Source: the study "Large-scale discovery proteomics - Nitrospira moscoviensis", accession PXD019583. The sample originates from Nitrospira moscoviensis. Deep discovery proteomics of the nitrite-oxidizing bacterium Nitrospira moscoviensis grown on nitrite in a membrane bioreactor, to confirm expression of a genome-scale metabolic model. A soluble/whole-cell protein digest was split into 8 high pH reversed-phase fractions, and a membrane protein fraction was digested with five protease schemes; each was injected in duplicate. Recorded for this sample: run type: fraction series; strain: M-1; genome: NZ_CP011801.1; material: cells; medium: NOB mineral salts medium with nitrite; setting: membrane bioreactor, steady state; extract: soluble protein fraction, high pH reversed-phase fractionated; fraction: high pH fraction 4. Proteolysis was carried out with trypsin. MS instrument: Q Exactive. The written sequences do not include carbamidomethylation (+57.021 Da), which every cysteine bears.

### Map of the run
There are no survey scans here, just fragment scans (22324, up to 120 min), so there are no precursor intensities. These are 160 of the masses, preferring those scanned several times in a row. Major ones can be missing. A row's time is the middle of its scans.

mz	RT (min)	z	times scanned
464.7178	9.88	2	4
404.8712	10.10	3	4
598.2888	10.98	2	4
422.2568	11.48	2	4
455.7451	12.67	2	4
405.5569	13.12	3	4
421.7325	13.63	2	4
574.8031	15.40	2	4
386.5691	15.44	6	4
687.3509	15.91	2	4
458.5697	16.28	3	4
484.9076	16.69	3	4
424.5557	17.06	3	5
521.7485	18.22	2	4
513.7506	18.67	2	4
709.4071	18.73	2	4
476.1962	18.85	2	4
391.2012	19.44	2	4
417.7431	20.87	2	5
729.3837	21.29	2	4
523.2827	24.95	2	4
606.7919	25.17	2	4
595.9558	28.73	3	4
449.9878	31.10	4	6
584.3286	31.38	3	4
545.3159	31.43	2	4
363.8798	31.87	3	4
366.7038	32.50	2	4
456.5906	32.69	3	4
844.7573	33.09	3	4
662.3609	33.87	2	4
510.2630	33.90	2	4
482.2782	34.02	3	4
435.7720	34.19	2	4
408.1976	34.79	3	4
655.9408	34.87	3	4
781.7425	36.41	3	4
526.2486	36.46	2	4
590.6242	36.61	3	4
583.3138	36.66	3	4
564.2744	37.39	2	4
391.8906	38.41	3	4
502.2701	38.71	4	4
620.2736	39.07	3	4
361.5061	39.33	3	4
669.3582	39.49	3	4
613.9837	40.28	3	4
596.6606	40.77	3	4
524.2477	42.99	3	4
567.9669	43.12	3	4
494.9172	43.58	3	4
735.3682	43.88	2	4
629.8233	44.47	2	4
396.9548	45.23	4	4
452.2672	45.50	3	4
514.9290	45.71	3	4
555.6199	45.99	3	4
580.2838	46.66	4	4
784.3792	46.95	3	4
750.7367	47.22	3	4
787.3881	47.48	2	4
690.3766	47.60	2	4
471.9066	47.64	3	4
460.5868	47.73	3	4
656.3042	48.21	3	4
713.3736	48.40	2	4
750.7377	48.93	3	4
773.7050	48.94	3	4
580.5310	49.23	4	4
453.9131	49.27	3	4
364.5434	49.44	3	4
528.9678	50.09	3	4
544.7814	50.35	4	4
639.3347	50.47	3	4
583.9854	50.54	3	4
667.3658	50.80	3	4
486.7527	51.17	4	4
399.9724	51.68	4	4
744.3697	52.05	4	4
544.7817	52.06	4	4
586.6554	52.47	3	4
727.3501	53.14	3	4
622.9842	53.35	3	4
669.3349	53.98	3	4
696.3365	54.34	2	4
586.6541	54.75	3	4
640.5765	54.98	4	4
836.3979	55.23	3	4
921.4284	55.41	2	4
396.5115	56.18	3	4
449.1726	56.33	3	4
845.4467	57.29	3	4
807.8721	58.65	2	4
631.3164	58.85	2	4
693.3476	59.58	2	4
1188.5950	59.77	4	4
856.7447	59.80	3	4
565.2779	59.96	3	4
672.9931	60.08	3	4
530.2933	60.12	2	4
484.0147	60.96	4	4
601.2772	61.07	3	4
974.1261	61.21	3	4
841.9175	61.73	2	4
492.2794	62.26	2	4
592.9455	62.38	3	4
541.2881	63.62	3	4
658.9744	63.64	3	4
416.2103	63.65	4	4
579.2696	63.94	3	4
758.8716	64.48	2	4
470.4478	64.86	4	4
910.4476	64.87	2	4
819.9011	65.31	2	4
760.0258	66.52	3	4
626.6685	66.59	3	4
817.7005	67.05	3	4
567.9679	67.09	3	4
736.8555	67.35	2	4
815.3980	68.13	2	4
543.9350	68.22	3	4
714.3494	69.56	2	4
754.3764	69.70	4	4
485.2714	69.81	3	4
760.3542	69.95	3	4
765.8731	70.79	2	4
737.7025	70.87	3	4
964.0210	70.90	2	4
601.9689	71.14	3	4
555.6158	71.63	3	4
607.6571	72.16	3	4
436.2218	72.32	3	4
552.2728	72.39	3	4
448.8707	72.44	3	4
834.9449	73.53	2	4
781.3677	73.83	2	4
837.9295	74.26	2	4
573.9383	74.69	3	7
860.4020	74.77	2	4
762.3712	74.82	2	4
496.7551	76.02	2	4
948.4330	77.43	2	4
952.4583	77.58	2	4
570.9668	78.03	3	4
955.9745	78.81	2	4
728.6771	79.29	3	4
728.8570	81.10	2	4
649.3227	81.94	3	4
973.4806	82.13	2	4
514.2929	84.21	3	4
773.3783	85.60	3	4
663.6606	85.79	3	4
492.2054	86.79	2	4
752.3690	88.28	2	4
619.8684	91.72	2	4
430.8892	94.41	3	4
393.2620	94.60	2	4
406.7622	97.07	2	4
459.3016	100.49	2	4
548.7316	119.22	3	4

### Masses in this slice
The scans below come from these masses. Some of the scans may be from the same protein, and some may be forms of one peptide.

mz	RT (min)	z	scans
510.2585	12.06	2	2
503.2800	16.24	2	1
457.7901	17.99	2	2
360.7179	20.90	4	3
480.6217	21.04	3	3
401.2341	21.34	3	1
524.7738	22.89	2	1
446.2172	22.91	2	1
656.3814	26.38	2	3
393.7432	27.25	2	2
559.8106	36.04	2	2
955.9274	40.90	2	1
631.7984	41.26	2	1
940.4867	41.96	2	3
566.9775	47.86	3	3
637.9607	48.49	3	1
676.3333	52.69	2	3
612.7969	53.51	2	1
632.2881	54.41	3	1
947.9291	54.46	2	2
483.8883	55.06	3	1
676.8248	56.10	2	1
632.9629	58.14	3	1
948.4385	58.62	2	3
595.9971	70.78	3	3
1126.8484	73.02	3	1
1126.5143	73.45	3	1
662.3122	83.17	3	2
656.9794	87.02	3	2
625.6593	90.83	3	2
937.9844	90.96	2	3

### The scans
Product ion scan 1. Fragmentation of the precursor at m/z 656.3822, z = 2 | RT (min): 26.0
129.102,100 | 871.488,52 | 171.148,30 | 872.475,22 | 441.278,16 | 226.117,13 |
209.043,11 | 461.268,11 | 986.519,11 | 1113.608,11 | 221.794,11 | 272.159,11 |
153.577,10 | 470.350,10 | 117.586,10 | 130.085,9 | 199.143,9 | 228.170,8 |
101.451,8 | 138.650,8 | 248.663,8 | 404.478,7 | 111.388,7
Peak assignments:
  461.268 y5
  871.488 y9
  1113.608 y11
  199.143 b2
  441.278 b4
  129.102 y1-H2O
  130.085 y1-NH3
  228.170 y2-H2O
  171.148 a2
Shortlist:
  VVKNPAEIGSAVK - probable, 90%

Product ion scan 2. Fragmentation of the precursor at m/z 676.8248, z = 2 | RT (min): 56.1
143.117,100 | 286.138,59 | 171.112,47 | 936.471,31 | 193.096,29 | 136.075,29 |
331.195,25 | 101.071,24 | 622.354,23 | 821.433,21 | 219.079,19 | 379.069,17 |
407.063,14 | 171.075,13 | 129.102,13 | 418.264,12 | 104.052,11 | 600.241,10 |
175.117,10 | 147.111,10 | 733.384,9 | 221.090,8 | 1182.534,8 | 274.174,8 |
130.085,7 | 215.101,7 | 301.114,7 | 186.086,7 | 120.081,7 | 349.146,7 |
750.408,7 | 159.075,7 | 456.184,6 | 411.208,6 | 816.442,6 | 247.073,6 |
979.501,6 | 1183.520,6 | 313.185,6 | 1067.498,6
Peak assignments:
  147.111 y1
  418.264 y4
  622.354 y6
  750.408 y7
  936.471 y9
  1182.534 y11
  171.112 b2
  286.138 b3
  129.102 y1-H2O
  130.085 y1-NH3
  733.384 y7-NH3
  143.117 a2
  159.075 internal GT
  186.086 internal QG
  215.101 internal VD
  219.079 internal DM-CO
  247.073 internal DM
  101.071 imm Q
  104.052 imm M
  120.081 imm F
Shortlist:
  AVDMN(+0.98)AQGFGTLK - secure, 99%

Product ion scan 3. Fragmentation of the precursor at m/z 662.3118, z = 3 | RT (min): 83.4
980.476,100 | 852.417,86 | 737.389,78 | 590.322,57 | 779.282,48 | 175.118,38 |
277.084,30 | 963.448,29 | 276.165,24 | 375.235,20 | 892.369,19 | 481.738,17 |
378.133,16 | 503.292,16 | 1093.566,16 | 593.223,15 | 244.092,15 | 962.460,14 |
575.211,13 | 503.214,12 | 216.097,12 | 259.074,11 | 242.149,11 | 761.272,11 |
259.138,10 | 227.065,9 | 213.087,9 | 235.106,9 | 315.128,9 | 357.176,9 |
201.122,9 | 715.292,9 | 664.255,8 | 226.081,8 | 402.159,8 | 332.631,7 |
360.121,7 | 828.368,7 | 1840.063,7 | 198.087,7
Peak assignments:
  175.118 y1
  276.165 y2
  375.235 y3
  503.292 y4
  590.322 y5
  737.389 y6
  852.417 y7
  980.476 y8
  1093.566 y9
  277.084 b2
  378.133 b3
  593.223 b5
  664.255 b6
  779.282 b7
  892.369 b8
  259.138 y2-NH3
  962.460 y8-H2O
  963.448 y8-NH3
  481.738 y8-H2O(2+)
  213.087 b2-CH4SO
  259.074 b2-H2O
  360.121 b3-H2O
  575.211 b5-H2O
  761.272 b7-H2O
  828.368 b8-CH4SO
  198.087 internal SQ-H2O
  201.122 internal VT
  216.097 internal SQ
  235.106 internal FS
  242.149 internal LQ
  244.092 internal QD
  315.128 internal QAD
  357.176 internal LQD
  402.159 internal SQAD
Shortlist:
  M(+15.99)ETSQADLLQDFSQVTR - secure, 99%

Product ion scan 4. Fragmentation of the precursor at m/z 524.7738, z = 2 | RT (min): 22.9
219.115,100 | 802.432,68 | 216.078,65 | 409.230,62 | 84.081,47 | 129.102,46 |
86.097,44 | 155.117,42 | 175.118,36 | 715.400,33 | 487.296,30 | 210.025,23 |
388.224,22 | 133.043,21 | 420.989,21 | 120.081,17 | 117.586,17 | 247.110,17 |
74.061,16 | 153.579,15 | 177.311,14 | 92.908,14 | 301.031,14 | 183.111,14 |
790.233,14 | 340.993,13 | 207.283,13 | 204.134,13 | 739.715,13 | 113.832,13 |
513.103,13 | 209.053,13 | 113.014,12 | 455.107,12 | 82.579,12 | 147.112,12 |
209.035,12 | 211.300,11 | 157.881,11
Peak assignments:
  175.118 y1
  388.224 y4
  487.296 y5
  715.400 y7
  802.432 y8
  247.110 b2
  183.111 b2-CH4SO
  219.115 a2
Shortlist:
  M(+15.99)VSEVVAAAR - secure, 99%

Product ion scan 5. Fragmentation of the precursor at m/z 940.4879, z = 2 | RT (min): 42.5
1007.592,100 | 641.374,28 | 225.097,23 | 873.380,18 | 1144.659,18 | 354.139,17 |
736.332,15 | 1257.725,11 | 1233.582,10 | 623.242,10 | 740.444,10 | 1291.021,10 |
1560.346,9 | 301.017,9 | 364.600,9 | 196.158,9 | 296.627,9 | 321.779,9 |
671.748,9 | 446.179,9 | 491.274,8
Peak assignments:
  641.374 y6
  740.444 y7
  1007.592 y10
  1144.659 y11
  1257.725 y12
  225.097 b2
  354.139 b3
  623.242 b6
  736.332 b7
  873.380 b8
Shortlist:
  SHEGPDLHPAVVPLAQGR - probable, 90%

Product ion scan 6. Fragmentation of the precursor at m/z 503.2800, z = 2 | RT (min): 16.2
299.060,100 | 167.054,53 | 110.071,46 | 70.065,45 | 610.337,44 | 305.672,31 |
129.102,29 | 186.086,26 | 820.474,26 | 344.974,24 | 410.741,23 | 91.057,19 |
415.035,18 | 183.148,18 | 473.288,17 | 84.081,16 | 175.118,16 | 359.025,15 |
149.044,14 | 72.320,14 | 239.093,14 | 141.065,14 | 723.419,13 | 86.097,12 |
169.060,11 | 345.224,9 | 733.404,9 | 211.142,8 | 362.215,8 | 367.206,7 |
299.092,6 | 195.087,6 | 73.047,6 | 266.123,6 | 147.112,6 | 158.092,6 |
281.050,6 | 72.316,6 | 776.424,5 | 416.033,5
Peak assignments:
  175.118 y1
  345.224 y3
  610.337 y5
  305.672 y5(2+)
  723.419 y6
  362.215 y6(2+)
  820.474 y7
  410.741 y7(2+)
  186.086 b2
  169.060 b2-NH3
  158.092 a2
  183.148 internal PL-CO
  211.142 internal PL
  266.123 internal HQ
  70.065 imm P
  86.097 imm L/I
  110.071 imm H
Shortlist:
  ANPLHQGLR - secure, 99%

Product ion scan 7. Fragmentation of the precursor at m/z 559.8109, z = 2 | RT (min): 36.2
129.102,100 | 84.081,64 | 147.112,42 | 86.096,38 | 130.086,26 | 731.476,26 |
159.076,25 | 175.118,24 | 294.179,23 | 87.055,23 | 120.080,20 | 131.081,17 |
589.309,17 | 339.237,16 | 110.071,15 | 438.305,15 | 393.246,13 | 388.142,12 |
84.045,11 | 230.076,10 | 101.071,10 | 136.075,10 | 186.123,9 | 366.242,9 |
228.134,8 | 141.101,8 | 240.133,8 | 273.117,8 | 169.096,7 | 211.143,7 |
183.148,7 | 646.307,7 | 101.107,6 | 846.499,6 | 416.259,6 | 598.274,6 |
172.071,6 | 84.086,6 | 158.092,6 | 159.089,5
Peak assignments:
  147.112 y1
  294.179 y2
  393.246 y3
  731.476 y6
  366.242 y6(2+)
  846.499 y7
  159.076 b2
  273.117 b3
  388.142 b4
  598.274 b6
  129.102 y1-H2O
  130.086 y1-NH3
  131.081 a2
  339.237 internal PLK
  438.305 internal PLKV
  84.081 imm K-NH3
  86.096 imm L/I
  87.055 imm N
  101.107 imm K
  120.080 imm F
Shortlist:
  TGNDPLKVFK - secure, 99%

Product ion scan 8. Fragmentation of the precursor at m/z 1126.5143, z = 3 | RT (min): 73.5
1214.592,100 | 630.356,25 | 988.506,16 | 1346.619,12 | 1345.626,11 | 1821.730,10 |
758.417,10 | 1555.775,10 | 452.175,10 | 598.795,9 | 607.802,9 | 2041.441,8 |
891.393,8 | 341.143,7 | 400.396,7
Peak assignments:
  630.356 y6
  758.417 y7
  988.506 y9
  1214.592 y11
  607.802 y11(2+)
  1345.626 y12
  1555.775 y14
  598.795 y11-H2O(2+)
  1346.619 y12 13C
Shortlist:
  EAEGTAGSSPNHPVDGWEPLMPETEQPSTLGR as its M+1 isotope - uncertain, 60%
  anything else - uncertain, 40%

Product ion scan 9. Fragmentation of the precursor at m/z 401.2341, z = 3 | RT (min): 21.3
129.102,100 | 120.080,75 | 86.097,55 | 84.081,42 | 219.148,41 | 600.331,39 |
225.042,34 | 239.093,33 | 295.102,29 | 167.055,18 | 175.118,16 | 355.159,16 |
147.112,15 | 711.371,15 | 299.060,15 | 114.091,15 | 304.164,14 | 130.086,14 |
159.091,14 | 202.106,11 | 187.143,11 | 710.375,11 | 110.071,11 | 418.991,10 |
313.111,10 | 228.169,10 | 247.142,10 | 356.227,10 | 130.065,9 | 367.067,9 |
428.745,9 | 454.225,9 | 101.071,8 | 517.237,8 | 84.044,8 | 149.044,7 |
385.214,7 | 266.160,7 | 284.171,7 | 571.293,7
Peak assignments:
  147.112 y1
  600.331 y5
  428.745 y7(2+)
  247.142 b2
  129.102 y1-H2O
  130.086 y1-NH3
  228.169 y2-H2O
  356.227 y3-H2O
  710.375 y6-H2O
  711.371 y6-NH3
  219.148 a2
  355.159 internal QPE
  84.044 imm E-H2O
  84.081 imm K-NH3
  101.071 imm Q
  120.080 imm F
Shortlist:
  VFVKQPEQVK - probable, 90%

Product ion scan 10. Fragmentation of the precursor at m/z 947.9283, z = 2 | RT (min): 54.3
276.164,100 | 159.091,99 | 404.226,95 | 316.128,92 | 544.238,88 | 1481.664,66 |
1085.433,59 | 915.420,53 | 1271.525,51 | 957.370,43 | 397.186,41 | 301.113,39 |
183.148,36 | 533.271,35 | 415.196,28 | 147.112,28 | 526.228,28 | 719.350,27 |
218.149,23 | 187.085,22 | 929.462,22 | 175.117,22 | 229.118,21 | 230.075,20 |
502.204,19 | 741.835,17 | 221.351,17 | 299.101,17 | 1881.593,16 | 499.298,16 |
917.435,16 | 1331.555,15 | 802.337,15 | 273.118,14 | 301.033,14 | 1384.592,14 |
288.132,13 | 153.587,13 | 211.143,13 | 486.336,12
Peak assignments:
  175.117 y1
  276.164 y2
  957.370 y8
  1085.433 y9
  1271.525 y11
  1384.592 y12
  1481.664 y13
  230.075 internal GGD
  301.113 internal GGDA
Shortlist:
  IGGDAPISVQSMCSTDTR - probable, 90%

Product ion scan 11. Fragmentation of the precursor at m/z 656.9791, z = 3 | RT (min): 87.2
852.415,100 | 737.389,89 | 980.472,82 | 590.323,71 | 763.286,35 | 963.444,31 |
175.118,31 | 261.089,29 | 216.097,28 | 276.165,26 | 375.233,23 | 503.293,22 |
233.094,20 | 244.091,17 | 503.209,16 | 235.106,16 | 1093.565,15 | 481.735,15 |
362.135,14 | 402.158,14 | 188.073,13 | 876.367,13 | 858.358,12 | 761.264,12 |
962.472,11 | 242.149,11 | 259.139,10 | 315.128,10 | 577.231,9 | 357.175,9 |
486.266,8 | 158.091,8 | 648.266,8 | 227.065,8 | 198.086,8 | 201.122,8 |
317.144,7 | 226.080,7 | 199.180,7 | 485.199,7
Compared with scan 3, the neutral mass is about 16.00 Da lighter. Recurring here: that scan's y2, y3, y4, y5, y6, y7, y8 and y9. Moved by the same mass: that scan's b2 to 261.089, b3 to 362.135, b5 to 577.231, b6 to 648.266, b7 to 763.286.
Peak assignments:
  175.118 y1
  276.165 y2
  375.233 y3
  503.293 y4
  590.323 y5
  737.389 y6
  852.415 y7
  980.472 y8
  1093.565 y9
  261.089 b2
  362.135 b3
  577.231 b5
  648.266 b6
  763.286 b7
  876.367 b8
  158.091 y1-NH3
  259.139 y2-NH3
  486.266 y4-NH3
  962.472 y8-H2O
  963.444 y8-NH3
  481.735 y8-H2O(2+)
  858.358 b8-H2O
  233.094 a2
  198.086 internal SQ-H2O
  201.122 internal VT
  216.097 internal SQ
  235.106 internal FS
  242.149 internal LQ
  244.091 internal QD
  315.128 internal QAD
  317.144 internal TSQ
  357.175 internal LQD
  402.158 internal SQAD
Shortlist:
  METSQADLLQDFSQVTR - secure, 99%

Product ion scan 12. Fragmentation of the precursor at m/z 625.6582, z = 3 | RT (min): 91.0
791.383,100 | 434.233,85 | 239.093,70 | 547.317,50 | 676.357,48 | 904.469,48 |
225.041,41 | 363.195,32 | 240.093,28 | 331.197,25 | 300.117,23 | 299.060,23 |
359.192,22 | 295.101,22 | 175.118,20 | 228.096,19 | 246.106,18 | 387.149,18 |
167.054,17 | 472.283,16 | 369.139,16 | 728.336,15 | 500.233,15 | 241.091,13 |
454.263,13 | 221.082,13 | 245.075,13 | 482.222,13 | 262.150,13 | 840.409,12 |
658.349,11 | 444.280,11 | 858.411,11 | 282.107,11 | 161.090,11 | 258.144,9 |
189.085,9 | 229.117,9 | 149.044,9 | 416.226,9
Peak assignments:
  175.118 y1
  262.150 y2
  363.195 y3
  434.233 y4
  547.317 y5
  676.357 y6
  791.383 y7
  904.469 y8
  189.085 b2
  246.106 b3
  359.192 b4
  858.411 b9
  416.226 y4-H2O
  658.349 y6-H2O
  228.096 b3-H2O
  454.263 b5-H2O
  840.409 b9-H2O
  161.090 a2
  331.197 a4
  229.117 internal ID
  245.075 internal DE
  258.144 internal SGI
  282.107 internal PSD-H2O
  300.117 internal PSD
  387.149 internal PSDS
  500.233 internal PSDSL
Shortlist:
  TSGILPSDSLIDEIATSR - secure, 99%

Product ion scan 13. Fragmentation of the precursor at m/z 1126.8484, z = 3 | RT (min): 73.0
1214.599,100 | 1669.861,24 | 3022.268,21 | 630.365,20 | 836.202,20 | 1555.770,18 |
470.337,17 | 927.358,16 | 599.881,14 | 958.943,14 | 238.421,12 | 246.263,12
Peak assignments:
  630.365 y6
  1214.599 y11
  1555.770 y14
Shortlist:
  EAEGTAGSSPNHPVDGWEPLMPETEQPSTLGR as its M+2 isotope - uncertain, 60%
  anything else - uncertain, 40%

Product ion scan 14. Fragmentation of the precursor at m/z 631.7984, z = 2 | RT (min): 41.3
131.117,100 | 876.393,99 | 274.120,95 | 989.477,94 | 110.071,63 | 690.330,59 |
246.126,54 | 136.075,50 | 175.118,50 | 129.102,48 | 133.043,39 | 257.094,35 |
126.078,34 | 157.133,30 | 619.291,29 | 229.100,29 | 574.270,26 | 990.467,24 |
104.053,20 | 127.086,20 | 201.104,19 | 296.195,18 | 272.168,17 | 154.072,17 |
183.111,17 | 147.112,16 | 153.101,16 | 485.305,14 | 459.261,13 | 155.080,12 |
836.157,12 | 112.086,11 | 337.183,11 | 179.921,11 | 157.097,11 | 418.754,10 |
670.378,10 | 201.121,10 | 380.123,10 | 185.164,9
Peak assignments:
  175.118 y1
  459.261 y4
  619.291 y5
  690.330 y6
  876.393 y8
  989.477 y9
  274.120 b2
  246.126 a2
  112.086 imm R-NH3
  133.043 imm C(cam)
Shortlist:
  LCLGEACVANR - secure, 99%

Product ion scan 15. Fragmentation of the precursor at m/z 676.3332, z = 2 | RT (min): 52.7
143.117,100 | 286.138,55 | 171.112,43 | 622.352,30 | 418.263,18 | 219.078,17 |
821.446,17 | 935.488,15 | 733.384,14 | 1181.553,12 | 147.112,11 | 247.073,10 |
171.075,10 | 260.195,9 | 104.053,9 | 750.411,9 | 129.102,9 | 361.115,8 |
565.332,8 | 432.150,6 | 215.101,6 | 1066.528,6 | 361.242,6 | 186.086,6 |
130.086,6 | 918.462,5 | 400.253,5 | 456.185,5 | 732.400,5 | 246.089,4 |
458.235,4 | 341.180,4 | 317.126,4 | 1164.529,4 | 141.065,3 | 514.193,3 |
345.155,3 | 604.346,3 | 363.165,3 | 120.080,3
Relative to scan 2, the neutral mass is about 0.98 Da lighter. Shared peaks include that scan's b2, b3, y1, y4, y6 and y7. Shifted by that mass: that scan's y9 to 935.488, y11 to 1181.553.
Peak assignments:
  147.112 y1
  260.195 y2
  361.242 y3
  418.263 y4
  565.332 y5
  622.352 y6
  750.411 y7
  821.446 y8
  935.488 y9
  1066.528 y10
  1181.553 y11
  171.112 b2
  286.138 b3
  129.102 y1-H2O
  130.086 y1-NH3
  400.253 y4-H2O
  604.346 y6-H2O
  732.400 y7-H2O
  733.384 y7-NH3
  918.462 y9-NH3
  1164.529 y11-NH3
  514.193 b5-NH3
  143.117 a2
  186.086 internal NA
  215.101 internal VD
  219.078 internal DM-CO
  246.089 internal MN
  247.073 internal DM
  317.126 internal MNA
  361.115 internal DMN
  363.165 internal GFGT
  432.150 internal DMNA
  104.053 imm M
  120.080 imm F
Shortlist:
  AVDMNAQGFGTLK - secure, 99%

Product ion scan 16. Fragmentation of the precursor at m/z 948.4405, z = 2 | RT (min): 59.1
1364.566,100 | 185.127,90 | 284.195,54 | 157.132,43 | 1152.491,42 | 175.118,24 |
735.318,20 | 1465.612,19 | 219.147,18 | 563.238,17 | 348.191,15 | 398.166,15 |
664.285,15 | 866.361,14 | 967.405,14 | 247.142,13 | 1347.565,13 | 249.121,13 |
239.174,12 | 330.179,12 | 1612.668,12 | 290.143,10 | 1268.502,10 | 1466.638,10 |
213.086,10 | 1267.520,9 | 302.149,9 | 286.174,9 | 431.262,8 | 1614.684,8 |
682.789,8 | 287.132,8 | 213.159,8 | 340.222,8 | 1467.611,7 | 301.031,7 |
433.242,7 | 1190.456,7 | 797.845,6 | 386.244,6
Peak assignments:
  175.118 y1
  290.143 y2
  563.238 y5
  664.285 y6
  735.318 y7
  866.361 y8
  967.405 y9
  1152.491 y11
  1267.520 y12
  1364.566 y13
  682.789 y13(2+)
  1465.612 y14
  1612.668 y15
  185.127 b2
  284.195 b3
  431.262 b4
  797.845 y15-H2O(2+)
  157.132 a2
  213.086 internal PD
  213.159 internal IV
  219.147 internal VF-CO
  247.142 internal VF
  249.121 internal FT
  287.132 internal GQT
  330.179 internal VFT-H2O
  348.191 internal VFT
  398.166 internal PDGQ
Shortlist:
  AIVFTPDGQTMATGSEDR - secure, 99%

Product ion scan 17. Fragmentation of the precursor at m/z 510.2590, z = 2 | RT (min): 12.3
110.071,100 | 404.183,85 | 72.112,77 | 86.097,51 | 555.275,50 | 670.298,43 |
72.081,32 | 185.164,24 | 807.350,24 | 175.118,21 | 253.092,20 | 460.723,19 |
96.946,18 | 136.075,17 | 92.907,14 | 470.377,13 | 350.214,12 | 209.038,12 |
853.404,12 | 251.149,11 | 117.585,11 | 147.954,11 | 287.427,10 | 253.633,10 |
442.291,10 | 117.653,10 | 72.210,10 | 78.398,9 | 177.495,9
Peak assignments:
  175.118 y1
  555.275 y4
  670.298 y5
  807.350 y6
  404.183 y6(2+)
  460.723 y7(2+)
  350.214 b3
  185.164 a2
  251.149 internal LH
  253.092 internal HD
  72.081 imm V
  86.097 imm L/I
  110.071 imm H
Shortlist:
  VLHDGHWR - secure, 99%

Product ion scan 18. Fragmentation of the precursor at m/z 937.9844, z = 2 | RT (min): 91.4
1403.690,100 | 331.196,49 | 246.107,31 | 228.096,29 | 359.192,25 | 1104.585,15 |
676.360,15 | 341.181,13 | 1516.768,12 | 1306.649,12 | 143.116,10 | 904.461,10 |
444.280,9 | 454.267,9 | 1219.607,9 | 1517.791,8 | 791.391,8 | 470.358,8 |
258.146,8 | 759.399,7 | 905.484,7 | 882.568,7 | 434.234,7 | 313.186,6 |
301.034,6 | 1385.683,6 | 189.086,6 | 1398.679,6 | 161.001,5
Same neutral mass as scan 12, in a different charge state and at about the same time. The peaks in common include scan 12's b2, b3, b4, y4, y6, y7 and y8.
Peak assignments:
  434.234 y4
  676.360 y6
  791.391 y7
  904.461 y8
  1104.585 y10
  1219.607 y11
  1306.649 y12
  1403.690 y13
  1516.768 y14
  189.086 b2
  246.107 b3
  359.192 b4
  1385.683 y13-H2O
  228.096 b3-H2O
  341.181 b4-H2O
  454.267 b5-H2O
  331.196 a4
  258.146 internal SGI
Shortlist:
  TSGILPSDSLIDEIATSR - secure, 99%

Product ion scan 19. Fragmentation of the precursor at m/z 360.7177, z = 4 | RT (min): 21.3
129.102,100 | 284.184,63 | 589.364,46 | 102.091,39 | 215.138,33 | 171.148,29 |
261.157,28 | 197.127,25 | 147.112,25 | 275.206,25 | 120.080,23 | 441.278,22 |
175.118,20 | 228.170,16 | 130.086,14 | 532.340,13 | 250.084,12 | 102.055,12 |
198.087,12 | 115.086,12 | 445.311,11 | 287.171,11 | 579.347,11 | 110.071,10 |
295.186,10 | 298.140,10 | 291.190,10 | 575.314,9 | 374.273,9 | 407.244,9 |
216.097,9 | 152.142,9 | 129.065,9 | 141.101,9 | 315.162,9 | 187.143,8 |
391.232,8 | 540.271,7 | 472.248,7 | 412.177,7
Peak assignments:
  147.112 y1
  275.206 y2
  374.273 y3
  445.311 y4
  532.340 y5
  589.364 y6
  295.186 y6(2+)
  197.127 y6(3+)
  441.278 b4
  129.102 y1-H2O
  130.086 y1-NH3
  407.244 y8-H2O(2+)
  261.157 b5-NH3(2+)
  171.148 a2
  198.087 internal GSA-H2O
  216.097 internal GSA
  298.140 internal PAE
  315.162 internal GSAV
  412.177 internal NPAE
  102.055 imm E
Shortlist:
  VVKNPAEIGSAVKK - secure, 99%

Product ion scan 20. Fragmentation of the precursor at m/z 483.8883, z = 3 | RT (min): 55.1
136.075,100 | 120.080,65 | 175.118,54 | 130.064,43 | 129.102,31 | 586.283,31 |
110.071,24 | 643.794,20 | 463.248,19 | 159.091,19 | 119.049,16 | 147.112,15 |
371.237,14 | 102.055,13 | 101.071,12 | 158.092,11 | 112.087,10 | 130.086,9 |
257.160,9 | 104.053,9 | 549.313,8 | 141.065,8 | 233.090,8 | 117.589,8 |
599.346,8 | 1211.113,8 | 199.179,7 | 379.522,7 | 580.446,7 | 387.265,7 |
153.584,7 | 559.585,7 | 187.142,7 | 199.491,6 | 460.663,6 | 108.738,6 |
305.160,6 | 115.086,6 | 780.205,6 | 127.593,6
Peak assignments:
  175.118 y1
  549.313 y5
  463.248 y8(2+)
  586.283 y10(2+)
  643.794 y11(2+)
  158.092 y1-NH3
  305.160 y2-NH3
  104.053 imm M
  112.087 imm R-NH3
  120.080 imm F
  136.075 imm Y
Shortlist:
  YDMDRYGAGVFR - probable, 90%

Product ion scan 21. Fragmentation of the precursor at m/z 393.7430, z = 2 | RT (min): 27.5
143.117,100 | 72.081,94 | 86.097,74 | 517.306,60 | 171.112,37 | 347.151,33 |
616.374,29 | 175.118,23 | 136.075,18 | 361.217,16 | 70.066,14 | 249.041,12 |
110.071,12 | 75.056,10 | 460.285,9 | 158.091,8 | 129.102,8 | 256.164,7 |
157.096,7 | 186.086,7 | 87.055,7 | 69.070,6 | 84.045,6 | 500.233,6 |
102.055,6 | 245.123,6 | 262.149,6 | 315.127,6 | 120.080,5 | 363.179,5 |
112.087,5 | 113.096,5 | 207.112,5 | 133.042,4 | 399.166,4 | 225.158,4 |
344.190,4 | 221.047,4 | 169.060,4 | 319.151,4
Peak assignments:
  175.118 y1
  262.149 y2
  361.217 y3
  460.285 y4
  517.306 y5
  616.374 y6
  171.112 b2
  158.091 y1-NH3
  245.123 y2-NH3
  344.190 y3-NH3
  143.117 a2
  129.102 internal VG-CO
  157.096 internal VG
  256.164 internal VGV
  72.081 imm V
  86.097 imm L/I
  112.087 imm R-NH3
Shortlist:
  GIVGVVSR - secure, 99%

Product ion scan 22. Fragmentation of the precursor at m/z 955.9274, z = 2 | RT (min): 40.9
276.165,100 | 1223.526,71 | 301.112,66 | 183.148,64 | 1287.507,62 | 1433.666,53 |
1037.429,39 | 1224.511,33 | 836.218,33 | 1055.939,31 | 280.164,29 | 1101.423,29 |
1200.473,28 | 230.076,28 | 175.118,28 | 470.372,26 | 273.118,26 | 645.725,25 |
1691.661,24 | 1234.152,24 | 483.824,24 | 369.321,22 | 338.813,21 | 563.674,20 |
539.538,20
Against scan 10, this peptide measures about 16.00 Da heavier. The peaks in common include scan 10's y1 and y2. Moved by the same mass: scan 10's y9 to 1101.423, y11 to 1287.507.
Peak assignments:
  175.118 y1
  276.165 y2
  1101.423 y9
  1287.507 y11
  1037.429 y9-CH4SO
  1223.526 y11-CH4SO
  1433.666 y13-CH4SO
  230.076 internal GGD
  301.112 internal GGDA
Shortlist:
  IGGDAPISVQSM(+15.99)CSTDTR - uncertain, 60%
  anything else - uncertain, 40%

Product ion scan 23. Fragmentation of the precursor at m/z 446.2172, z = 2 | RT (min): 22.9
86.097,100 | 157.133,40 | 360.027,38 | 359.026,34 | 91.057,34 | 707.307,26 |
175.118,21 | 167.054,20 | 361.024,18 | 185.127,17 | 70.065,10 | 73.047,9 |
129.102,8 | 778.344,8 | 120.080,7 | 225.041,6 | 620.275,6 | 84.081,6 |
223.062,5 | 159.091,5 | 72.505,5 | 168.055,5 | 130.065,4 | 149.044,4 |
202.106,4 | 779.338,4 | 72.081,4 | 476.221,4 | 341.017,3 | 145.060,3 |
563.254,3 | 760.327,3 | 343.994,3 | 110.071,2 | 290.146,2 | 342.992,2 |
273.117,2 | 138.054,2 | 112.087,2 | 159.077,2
Peak assignments:
  175.118 y1
  290.146 y2
  476.221 y3
  563.254 y4
  620.275 y5
  707.307 y6
  778.344 y7
  185.127 b2
  273.117 y2-NH3
  760.327 y7-H2O
  157.133 a2
  145.060 internal SG
  159.077 internal AS
  86.097 imm L/I
  112.087 imm R-NH3
  159.091 imm W
Shortlist:
  LASGSWDR - secure, 99%

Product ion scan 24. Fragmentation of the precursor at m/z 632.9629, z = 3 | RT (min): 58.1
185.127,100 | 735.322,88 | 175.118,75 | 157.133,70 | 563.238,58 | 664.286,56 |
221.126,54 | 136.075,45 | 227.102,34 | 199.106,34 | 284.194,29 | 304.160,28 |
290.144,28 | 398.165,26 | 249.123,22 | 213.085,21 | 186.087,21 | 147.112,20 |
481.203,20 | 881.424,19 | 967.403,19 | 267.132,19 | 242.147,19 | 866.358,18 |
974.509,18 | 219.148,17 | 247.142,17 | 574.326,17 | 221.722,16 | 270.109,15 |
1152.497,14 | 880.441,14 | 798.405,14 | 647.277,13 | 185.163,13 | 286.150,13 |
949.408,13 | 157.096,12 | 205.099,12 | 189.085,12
Peak assignments:
  175.118 y1
  290.144 y2
  563.238 y5
  664.286 y6
  735.322 y7
  866.358 y8
  967.403 y9
  1152.497 y11
  185.127 b2
  284.194 b3
  949.408 y9-H2O
  157.133 a2
  186.087 internal GQ
  199.106 internal TP
  213.085 internal PD
  219.148 internal VF-CO
  221.126 internal FT-CO
  247.142 internal VF
  249.123 internal FT
  270.109 internal PDG
  398.165 internal PDGQ
Shortlist:
  AIVFTPDGQTMATGSEDR as its M+1 isotope - secure, 99%

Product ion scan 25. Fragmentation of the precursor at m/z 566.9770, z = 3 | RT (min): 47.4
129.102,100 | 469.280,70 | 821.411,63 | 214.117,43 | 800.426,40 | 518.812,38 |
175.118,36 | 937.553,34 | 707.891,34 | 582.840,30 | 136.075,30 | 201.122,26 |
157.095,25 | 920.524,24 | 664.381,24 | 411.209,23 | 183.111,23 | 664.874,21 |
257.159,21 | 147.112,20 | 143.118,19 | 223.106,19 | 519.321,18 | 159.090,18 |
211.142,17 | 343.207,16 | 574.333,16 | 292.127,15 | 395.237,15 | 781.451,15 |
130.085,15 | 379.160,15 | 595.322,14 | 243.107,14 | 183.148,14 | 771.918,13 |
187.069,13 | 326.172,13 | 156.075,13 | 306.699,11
Peak assignments:
  175.118 y1
  343.207 y3
  306.699 y5(2+)
  937.553 y8
  469.280 y8(2+)
  518.812 y9(2+)
  582.840 y10(2+)
  664.381 y11(2+)
  707.891 y12(2+)
  771.918 y14(2+)
  800.426 y15(2+)
  157.095 b2
  214.117 b3
  920.524 y8-NH3
  574.333 y10-NH3(2+)
  129.102 a2
  292.127 internal YQ
  379.160 internal SYQ
  136.075 imm Y
Shortlist:
  VGGASYQVPVEIRPAR - secure, 99%

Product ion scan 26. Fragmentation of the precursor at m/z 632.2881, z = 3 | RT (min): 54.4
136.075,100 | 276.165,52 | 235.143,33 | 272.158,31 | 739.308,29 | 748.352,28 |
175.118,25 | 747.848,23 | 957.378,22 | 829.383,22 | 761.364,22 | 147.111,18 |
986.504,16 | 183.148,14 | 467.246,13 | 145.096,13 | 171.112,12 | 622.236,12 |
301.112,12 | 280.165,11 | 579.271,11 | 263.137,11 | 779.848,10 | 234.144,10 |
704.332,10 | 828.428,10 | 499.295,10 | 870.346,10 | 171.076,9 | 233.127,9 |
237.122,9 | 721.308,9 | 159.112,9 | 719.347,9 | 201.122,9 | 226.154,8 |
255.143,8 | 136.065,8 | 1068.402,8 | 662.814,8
The same neutral mass as scan 10, at another charge and at about the same time. Shared peaks include that scan's y1, y2 and y8.
Peak assignments:
  175.118 y1
  276.165 y2
  579.271 y5
  739.308 y6
  870.346 y7
  957.378 y8
  171.112 b2
  721.308 y6-H2O
  1068.402 y9-NH3
  301.112 internal GGDA
Shortlist:
  IGGDAPISVQSMCSTDTR - probable, 90%

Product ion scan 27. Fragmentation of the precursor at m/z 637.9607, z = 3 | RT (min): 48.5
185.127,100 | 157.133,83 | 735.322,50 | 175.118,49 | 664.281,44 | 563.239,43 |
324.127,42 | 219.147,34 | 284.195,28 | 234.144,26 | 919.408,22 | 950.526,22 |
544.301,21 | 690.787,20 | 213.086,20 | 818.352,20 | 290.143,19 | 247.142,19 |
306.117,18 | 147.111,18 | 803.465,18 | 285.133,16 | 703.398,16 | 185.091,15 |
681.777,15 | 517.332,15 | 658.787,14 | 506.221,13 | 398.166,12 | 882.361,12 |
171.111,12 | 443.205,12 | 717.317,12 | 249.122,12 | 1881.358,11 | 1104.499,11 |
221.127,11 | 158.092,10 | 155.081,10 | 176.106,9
Against scan 16, this peptide measures about 15.99 Da heavier. Shared peaks include that scan's b2, b3, y1, y2, y5, y6 and y7. Shifted by that mass, divided by the ion's charge: scan 16's y8 to 882.361, y13(2+) to 690.787.
Peak assignments:
  175.118 y1
  290.143 y2
  506.221 y4
  563.239 y5
  664.281 y6
  735.322 y7
  882.361 y8
  690.787 y13(2+)
  185.127 b2
  284.195 b3
  158.092 y1-NH3
  717.317 y7-H2O
  919.408 y9-CH4SO
  658.787 y13-CH4SO(2+)
  681.777 y13-H2O(2+)
  157.133 a2
  185.091 internal PD-CO
  213.086 internal PD
  219.147 internal VF-CO
  221.127 internal FT-CO
  247.142 internal VF
  249.122 internal FT
  398.166 internal PDGQ
Shortlist:
  AIVFTPDGQTM(+15.99)ATGSEDR - secure, 99%

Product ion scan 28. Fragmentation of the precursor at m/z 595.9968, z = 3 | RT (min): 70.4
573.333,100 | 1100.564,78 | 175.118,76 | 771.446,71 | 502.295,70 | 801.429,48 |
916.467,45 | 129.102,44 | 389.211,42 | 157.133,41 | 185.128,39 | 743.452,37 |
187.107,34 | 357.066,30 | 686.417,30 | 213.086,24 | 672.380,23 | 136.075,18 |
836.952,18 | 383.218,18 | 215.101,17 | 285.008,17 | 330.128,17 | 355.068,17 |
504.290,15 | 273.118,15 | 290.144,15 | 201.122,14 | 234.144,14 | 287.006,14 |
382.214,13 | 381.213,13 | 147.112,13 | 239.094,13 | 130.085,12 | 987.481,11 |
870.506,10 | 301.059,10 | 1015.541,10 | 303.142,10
Peak assignments:
  175.118 y1
  290.144 y2
  389.211 y3
  502.295 y4
  573.333 y5
  686.417 y6
  916.467 y8
  1015.541 y9
  801.429 y14(2+)
  836.952 y15(2+)
  185.128 b2
  504.290 b4
  672.380 b6
  771.446 b7
  870.506 b8
  1100.564 b10
  273.118 y2-NH3
  157.133 a2
  743.452 a7
  187.107 internal VD-CO
  215.101 internal VD
  330.128 internal VDD
  136.075 imm Y
Shortlist:
  IAYRPAVVDDLALVDR - secure, 99%

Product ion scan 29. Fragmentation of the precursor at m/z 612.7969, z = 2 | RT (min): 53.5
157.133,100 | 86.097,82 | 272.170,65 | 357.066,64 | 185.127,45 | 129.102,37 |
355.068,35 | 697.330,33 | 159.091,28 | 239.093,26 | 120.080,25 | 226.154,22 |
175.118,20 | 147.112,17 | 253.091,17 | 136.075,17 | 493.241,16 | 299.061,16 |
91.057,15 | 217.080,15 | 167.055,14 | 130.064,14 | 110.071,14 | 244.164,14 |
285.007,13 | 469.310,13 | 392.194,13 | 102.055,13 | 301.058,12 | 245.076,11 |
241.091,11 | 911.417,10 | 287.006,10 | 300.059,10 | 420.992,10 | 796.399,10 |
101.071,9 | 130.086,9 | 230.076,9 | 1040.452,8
Peak assignments:
  147.112 y1
  392.194 y3
  493.241 y4
  697.330 y6
  796.399 y7
  911.417 y8
  185.127 b2
  129.102 y1-H2O
  130.086 y1-NH3
  157.133 a2
  86.097 imm L/I
  102.055 imm E
  120.080 imm F
Shortlist:
  ALEDVGFTNMK - secure, 99%

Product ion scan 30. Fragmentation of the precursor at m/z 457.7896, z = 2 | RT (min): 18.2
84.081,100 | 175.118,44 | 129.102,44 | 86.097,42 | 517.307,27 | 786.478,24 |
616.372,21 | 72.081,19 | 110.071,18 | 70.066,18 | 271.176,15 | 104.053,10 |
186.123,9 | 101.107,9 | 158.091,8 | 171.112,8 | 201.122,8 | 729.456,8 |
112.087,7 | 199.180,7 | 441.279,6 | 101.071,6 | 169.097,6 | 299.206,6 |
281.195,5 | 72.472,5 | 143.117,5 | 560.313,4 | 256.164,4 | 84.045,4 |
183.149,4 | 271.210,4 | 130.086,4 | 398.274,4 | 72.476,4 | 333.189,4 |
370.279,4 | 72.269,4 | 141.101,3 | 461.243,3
Compared with scan 21, this peptide measures about 128.09 Da heavier. Recurring here: scan 21's y1, y5 and y6. Moved by the same mass: that scan's b2 to 299.206 (b3 here).
Peak assignments:
  175.118 y1
  517.307 y5
  616.372 y6
  729.456 y7
  786.478 y8
  186.123 b2
  299.206 b3
  398.274 b4
  158.091 y1-NH3
  169.097 b2-NH3
  281.195 b3-H2O
  101.107 a1
  271.210 a3
  370.279 a4
  143.117 internal GI-CO
  171.112 internal GI
  256.164 internal VGV
  72.081 imm V
  84.081 imm K-NH3
  86.097 imm L/I
  112.087 imm R-NH3
Shortlist:
  KGIVGVVSR - secure, 99%

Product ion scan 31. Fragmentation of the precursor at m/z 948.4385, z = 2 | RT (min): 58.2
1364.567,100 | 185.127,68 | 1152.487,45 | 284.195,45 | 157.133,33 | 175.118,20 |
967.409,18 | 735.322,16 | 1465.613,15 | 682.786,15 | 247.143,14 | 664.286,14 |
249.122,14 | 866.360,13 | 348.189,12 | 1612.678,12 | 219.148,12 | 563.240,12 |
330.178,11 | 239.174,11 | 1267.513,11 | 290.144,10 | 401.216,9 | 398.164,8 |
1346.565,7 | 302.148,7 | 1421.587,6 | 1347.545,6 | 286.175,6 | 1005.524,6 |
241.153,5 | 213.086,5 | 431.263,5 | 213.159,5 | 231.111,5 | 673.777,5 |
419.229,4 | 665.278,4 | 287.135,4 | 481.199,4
Same precursor as scan 16. Shared peaks include scan 16's y8, y9, y11, y12, y13, y13(2+), y14 and y15.
Peak assignments:
  175.118 y1
  290.144 y2
  563.240 y5
  664.286 y6
  735.322 y7
  866.360 y8
  967.409 y9
  1152.487 y11
  1267.513 y12
  1364.567 y13
  682.786 y13(2+)
  1465.613 y14
  1612.678 y15
  185.127 b2
  284.195 b3
  431.263 b4
  1346.565 y13-H2O
  1347.545 y13-NH3
  673.777 y13-H2O(2+)
  157.133 a2
  213.086 internal PD
  213.159 internal IV
  219.148 internal VF-CO
  231.111 internal FT-H2O
  247.143 internal VF
  249.122 internal FT
  287.135 internal GQT
  330.178 internal VFT-H2O
  348.189 internal VFT
  398.164 internal PDGQ
Shortlist:
  AIVFTPDGQTMATGSEDR - secure, 99%

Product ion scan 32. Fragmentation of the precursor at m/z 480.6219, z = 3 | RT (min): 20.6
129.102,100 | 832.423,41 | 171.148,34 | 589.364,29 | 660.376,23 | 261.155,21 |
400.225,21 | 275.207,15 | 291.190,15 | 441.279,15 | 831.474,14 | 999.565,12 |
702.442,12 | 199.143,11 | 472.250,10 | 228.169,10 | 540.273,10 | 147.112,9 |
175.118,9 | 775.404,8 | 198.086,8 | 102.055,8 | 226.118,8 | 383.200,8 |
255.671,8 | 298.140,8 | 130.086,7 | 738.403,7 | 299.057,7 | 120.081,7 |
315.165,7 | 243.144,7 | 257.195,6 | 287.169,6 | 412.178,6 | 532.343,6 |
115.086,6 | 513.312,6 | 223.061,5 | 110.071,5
The same neutral mass as scan 19, at another charge. Shared peaks include that scan's b4, y1, y2, y5 and y6.
Peak assignments:
  147.112 y1
  275.207 y2
  532.343 y5
  589.364 y6
  702.442 y7
  831.474 y8
  999.565 y10
  199.143 b2
  441.279 b4
  738.403 b7
  129.102 y1-H2O
  130.086 y1-NH3
  257.195 y2-H2O
  261.155 b5-NH3(2+)
  171.148 a2
  298.140 internal PAE
  315.165 internal GSAV
  412.178 internal NPAE
  102.055 imm E
Shortlist:
  VVKNPAEIGSAVKK - secure, 99%
Looks chimeric with: KGDFLPQR, charge 2, m/z 480.76; its peaks: y1 175.118, y3 400.225, y4 513.312, y5 660.376, y6 775.404, y7 832.423

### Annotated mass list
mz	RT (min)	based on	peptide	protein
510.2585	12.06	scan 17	VLHDGHWR	Uncharacterized protein (A0A0K2GGD6)
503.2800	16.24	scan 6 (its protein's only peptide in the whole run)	ANPLHQGLR	Putative Glutathione transferase FosA (A0A0K2GJ72) (rests on one peptide)
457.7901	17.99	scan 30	KGIVGVVSR	sucD
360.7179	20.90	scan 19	VVKNPAEIGSAVKK	sucD
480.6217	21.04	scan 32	VVKNPAEIGSAVKK	sucD
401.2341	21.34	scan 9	VFVKQPEQVK	nuoB
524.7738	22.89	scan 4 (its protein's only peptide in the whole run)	M(+15.99)VSEVVAAAR	ispD (rests on one peptide)
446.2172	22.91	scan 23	LASGSWDR	Uncharacterized protein (A0A0K2GGD6)
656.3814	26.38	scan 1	VVKNPAEIGSAVK	sucD
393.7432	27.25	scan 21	GIVGVVSR	sucD
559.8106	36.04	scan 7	TGNDPLKVFK	rpsG
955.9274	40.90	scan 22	IGGDAPISVQSM(+15.99)CSTDTR (uncertain)	ispG, if the peptide is right
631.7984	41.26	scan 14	LCLGEACVANR	fdsG
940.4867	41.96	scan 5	SHEGPDLHPAVVPLAQGR	Uncharacterized protein (A0A0K2GK18)
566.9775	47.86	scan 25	VGGASYQVPVEIRPAR	rpsG
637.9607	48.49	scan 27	AIVFTPDGQTM(+15.99)ATGSEDR	Uncharacterized protein (A0A0K2GGD6)
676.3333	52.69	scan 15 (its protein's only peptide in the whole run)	AVDMNAQGFGTLK	Putative nitrite oxidoreductase, membrane subunit (A0A0K2G877) (rests on one peptide)
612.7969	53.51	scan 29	ALEDVGFTNMK	ispG
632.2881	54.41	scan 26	IGGDAPISVQSMCSTDTR	ispG
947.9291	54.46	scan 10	IGGDAPISVQSMCSTDTR	ispG
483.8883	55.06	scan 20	YDMDRYGAGVFR	nuoB
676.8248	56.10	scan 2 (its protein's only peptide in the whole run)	AVDMN(+0.98)AQGFGTLK	Putative nitrite oxidoreductase, membrane subunit (A0A0K2G877) (rests on one peptide)
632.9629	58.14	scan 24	AIVFTPDGQTMATGSEDR as its M+1 isotope	Uncharacterized protein (A0A0K2GGD6)
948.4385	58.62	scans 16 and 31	AIVFTPDGQTMATGSEDR	Uncharacterized protein (A0A0K2GGD6)
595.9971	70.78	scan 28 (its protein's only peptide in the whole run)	IAYRPAVVDDLALVDR	Plasmid stabilization system (A0A0K2GCQ8) (rests on one peptide)
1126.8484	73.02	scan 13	EAEGTAGSSPNHPVDGWEPLMPETEQPSTLGR as its M+2 isotope (uncertain)	ispG, if the peptide is right
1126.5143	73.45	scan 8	EAEGTAGSSPNHPVDGWEPLMPETEQPSTLGR as its M+1 isotope (uncertain)	ispG, if the peptide is right
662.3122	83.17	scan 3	M(+15.99)ETSQADLLQDFSQVTR	Uncharacterized protein (A0A0K2GK18)
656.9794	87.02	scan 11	METSQADLLQDFSQVTR	Uncharacterized protein (A0A0K2GK18)
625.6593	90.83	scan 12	TSGILPSDSLIDEIATSR	Uncharacterized protein (A0A0K2GK18)
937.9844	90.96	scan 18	TSGILPSDSLIDEIATSR	Uncharacterized protein (A0A0K2GK18)

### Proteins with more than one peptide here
- Scans 1, 19, 21, 30 and 32: 4 peptides of Succinate--CoA ligase [ADP-forming] subunit alpha (sucD, A0A0K2G850). These scans cover residues 145-153 and 273-286 of its 290 residues.
- Scans 3, 5, 11, 12 and 18: 3 peptides of Uncharacterized protein (NITMOv2_4574, A0A0K2GK18). These scans cover residues 1-17, 35-52 and 147-164 of its 245 residues.
- Scans 7 and 25: 2 peptides of Small ribosomal subunit protein uS7 (rpsG, A0A0K2G9L3). These scans cover residues 54-63 and 80-95 of its 156 residues.
- Scans 9 and 20: 2 peptides of NADH-quinone oxidoreductase subunit B (nuoB, A0A0K2G6K9). These scans cover residues 56-67 and 161-170 of its 175 residues.
- Scans 10, 26 and 29: 2 peptides of 4-hydroxy-3-methylbut-2-en-1-yl diphosphate synthase (flavodoxin) (ispG, A0A0K2G879). These scans cover residues 18-35 and 162-172 of its 394 residues. Scans 8, 13 and 22 may belong here too.
- Scans 16, 17, 23, 24, 27 and 31: 3 peptides of Uncharacterized protein (NITMOv2_3628, A0A0K2GGD6). These scans cover residues 94-111, 215-222 and 346-353 of its 366 residues.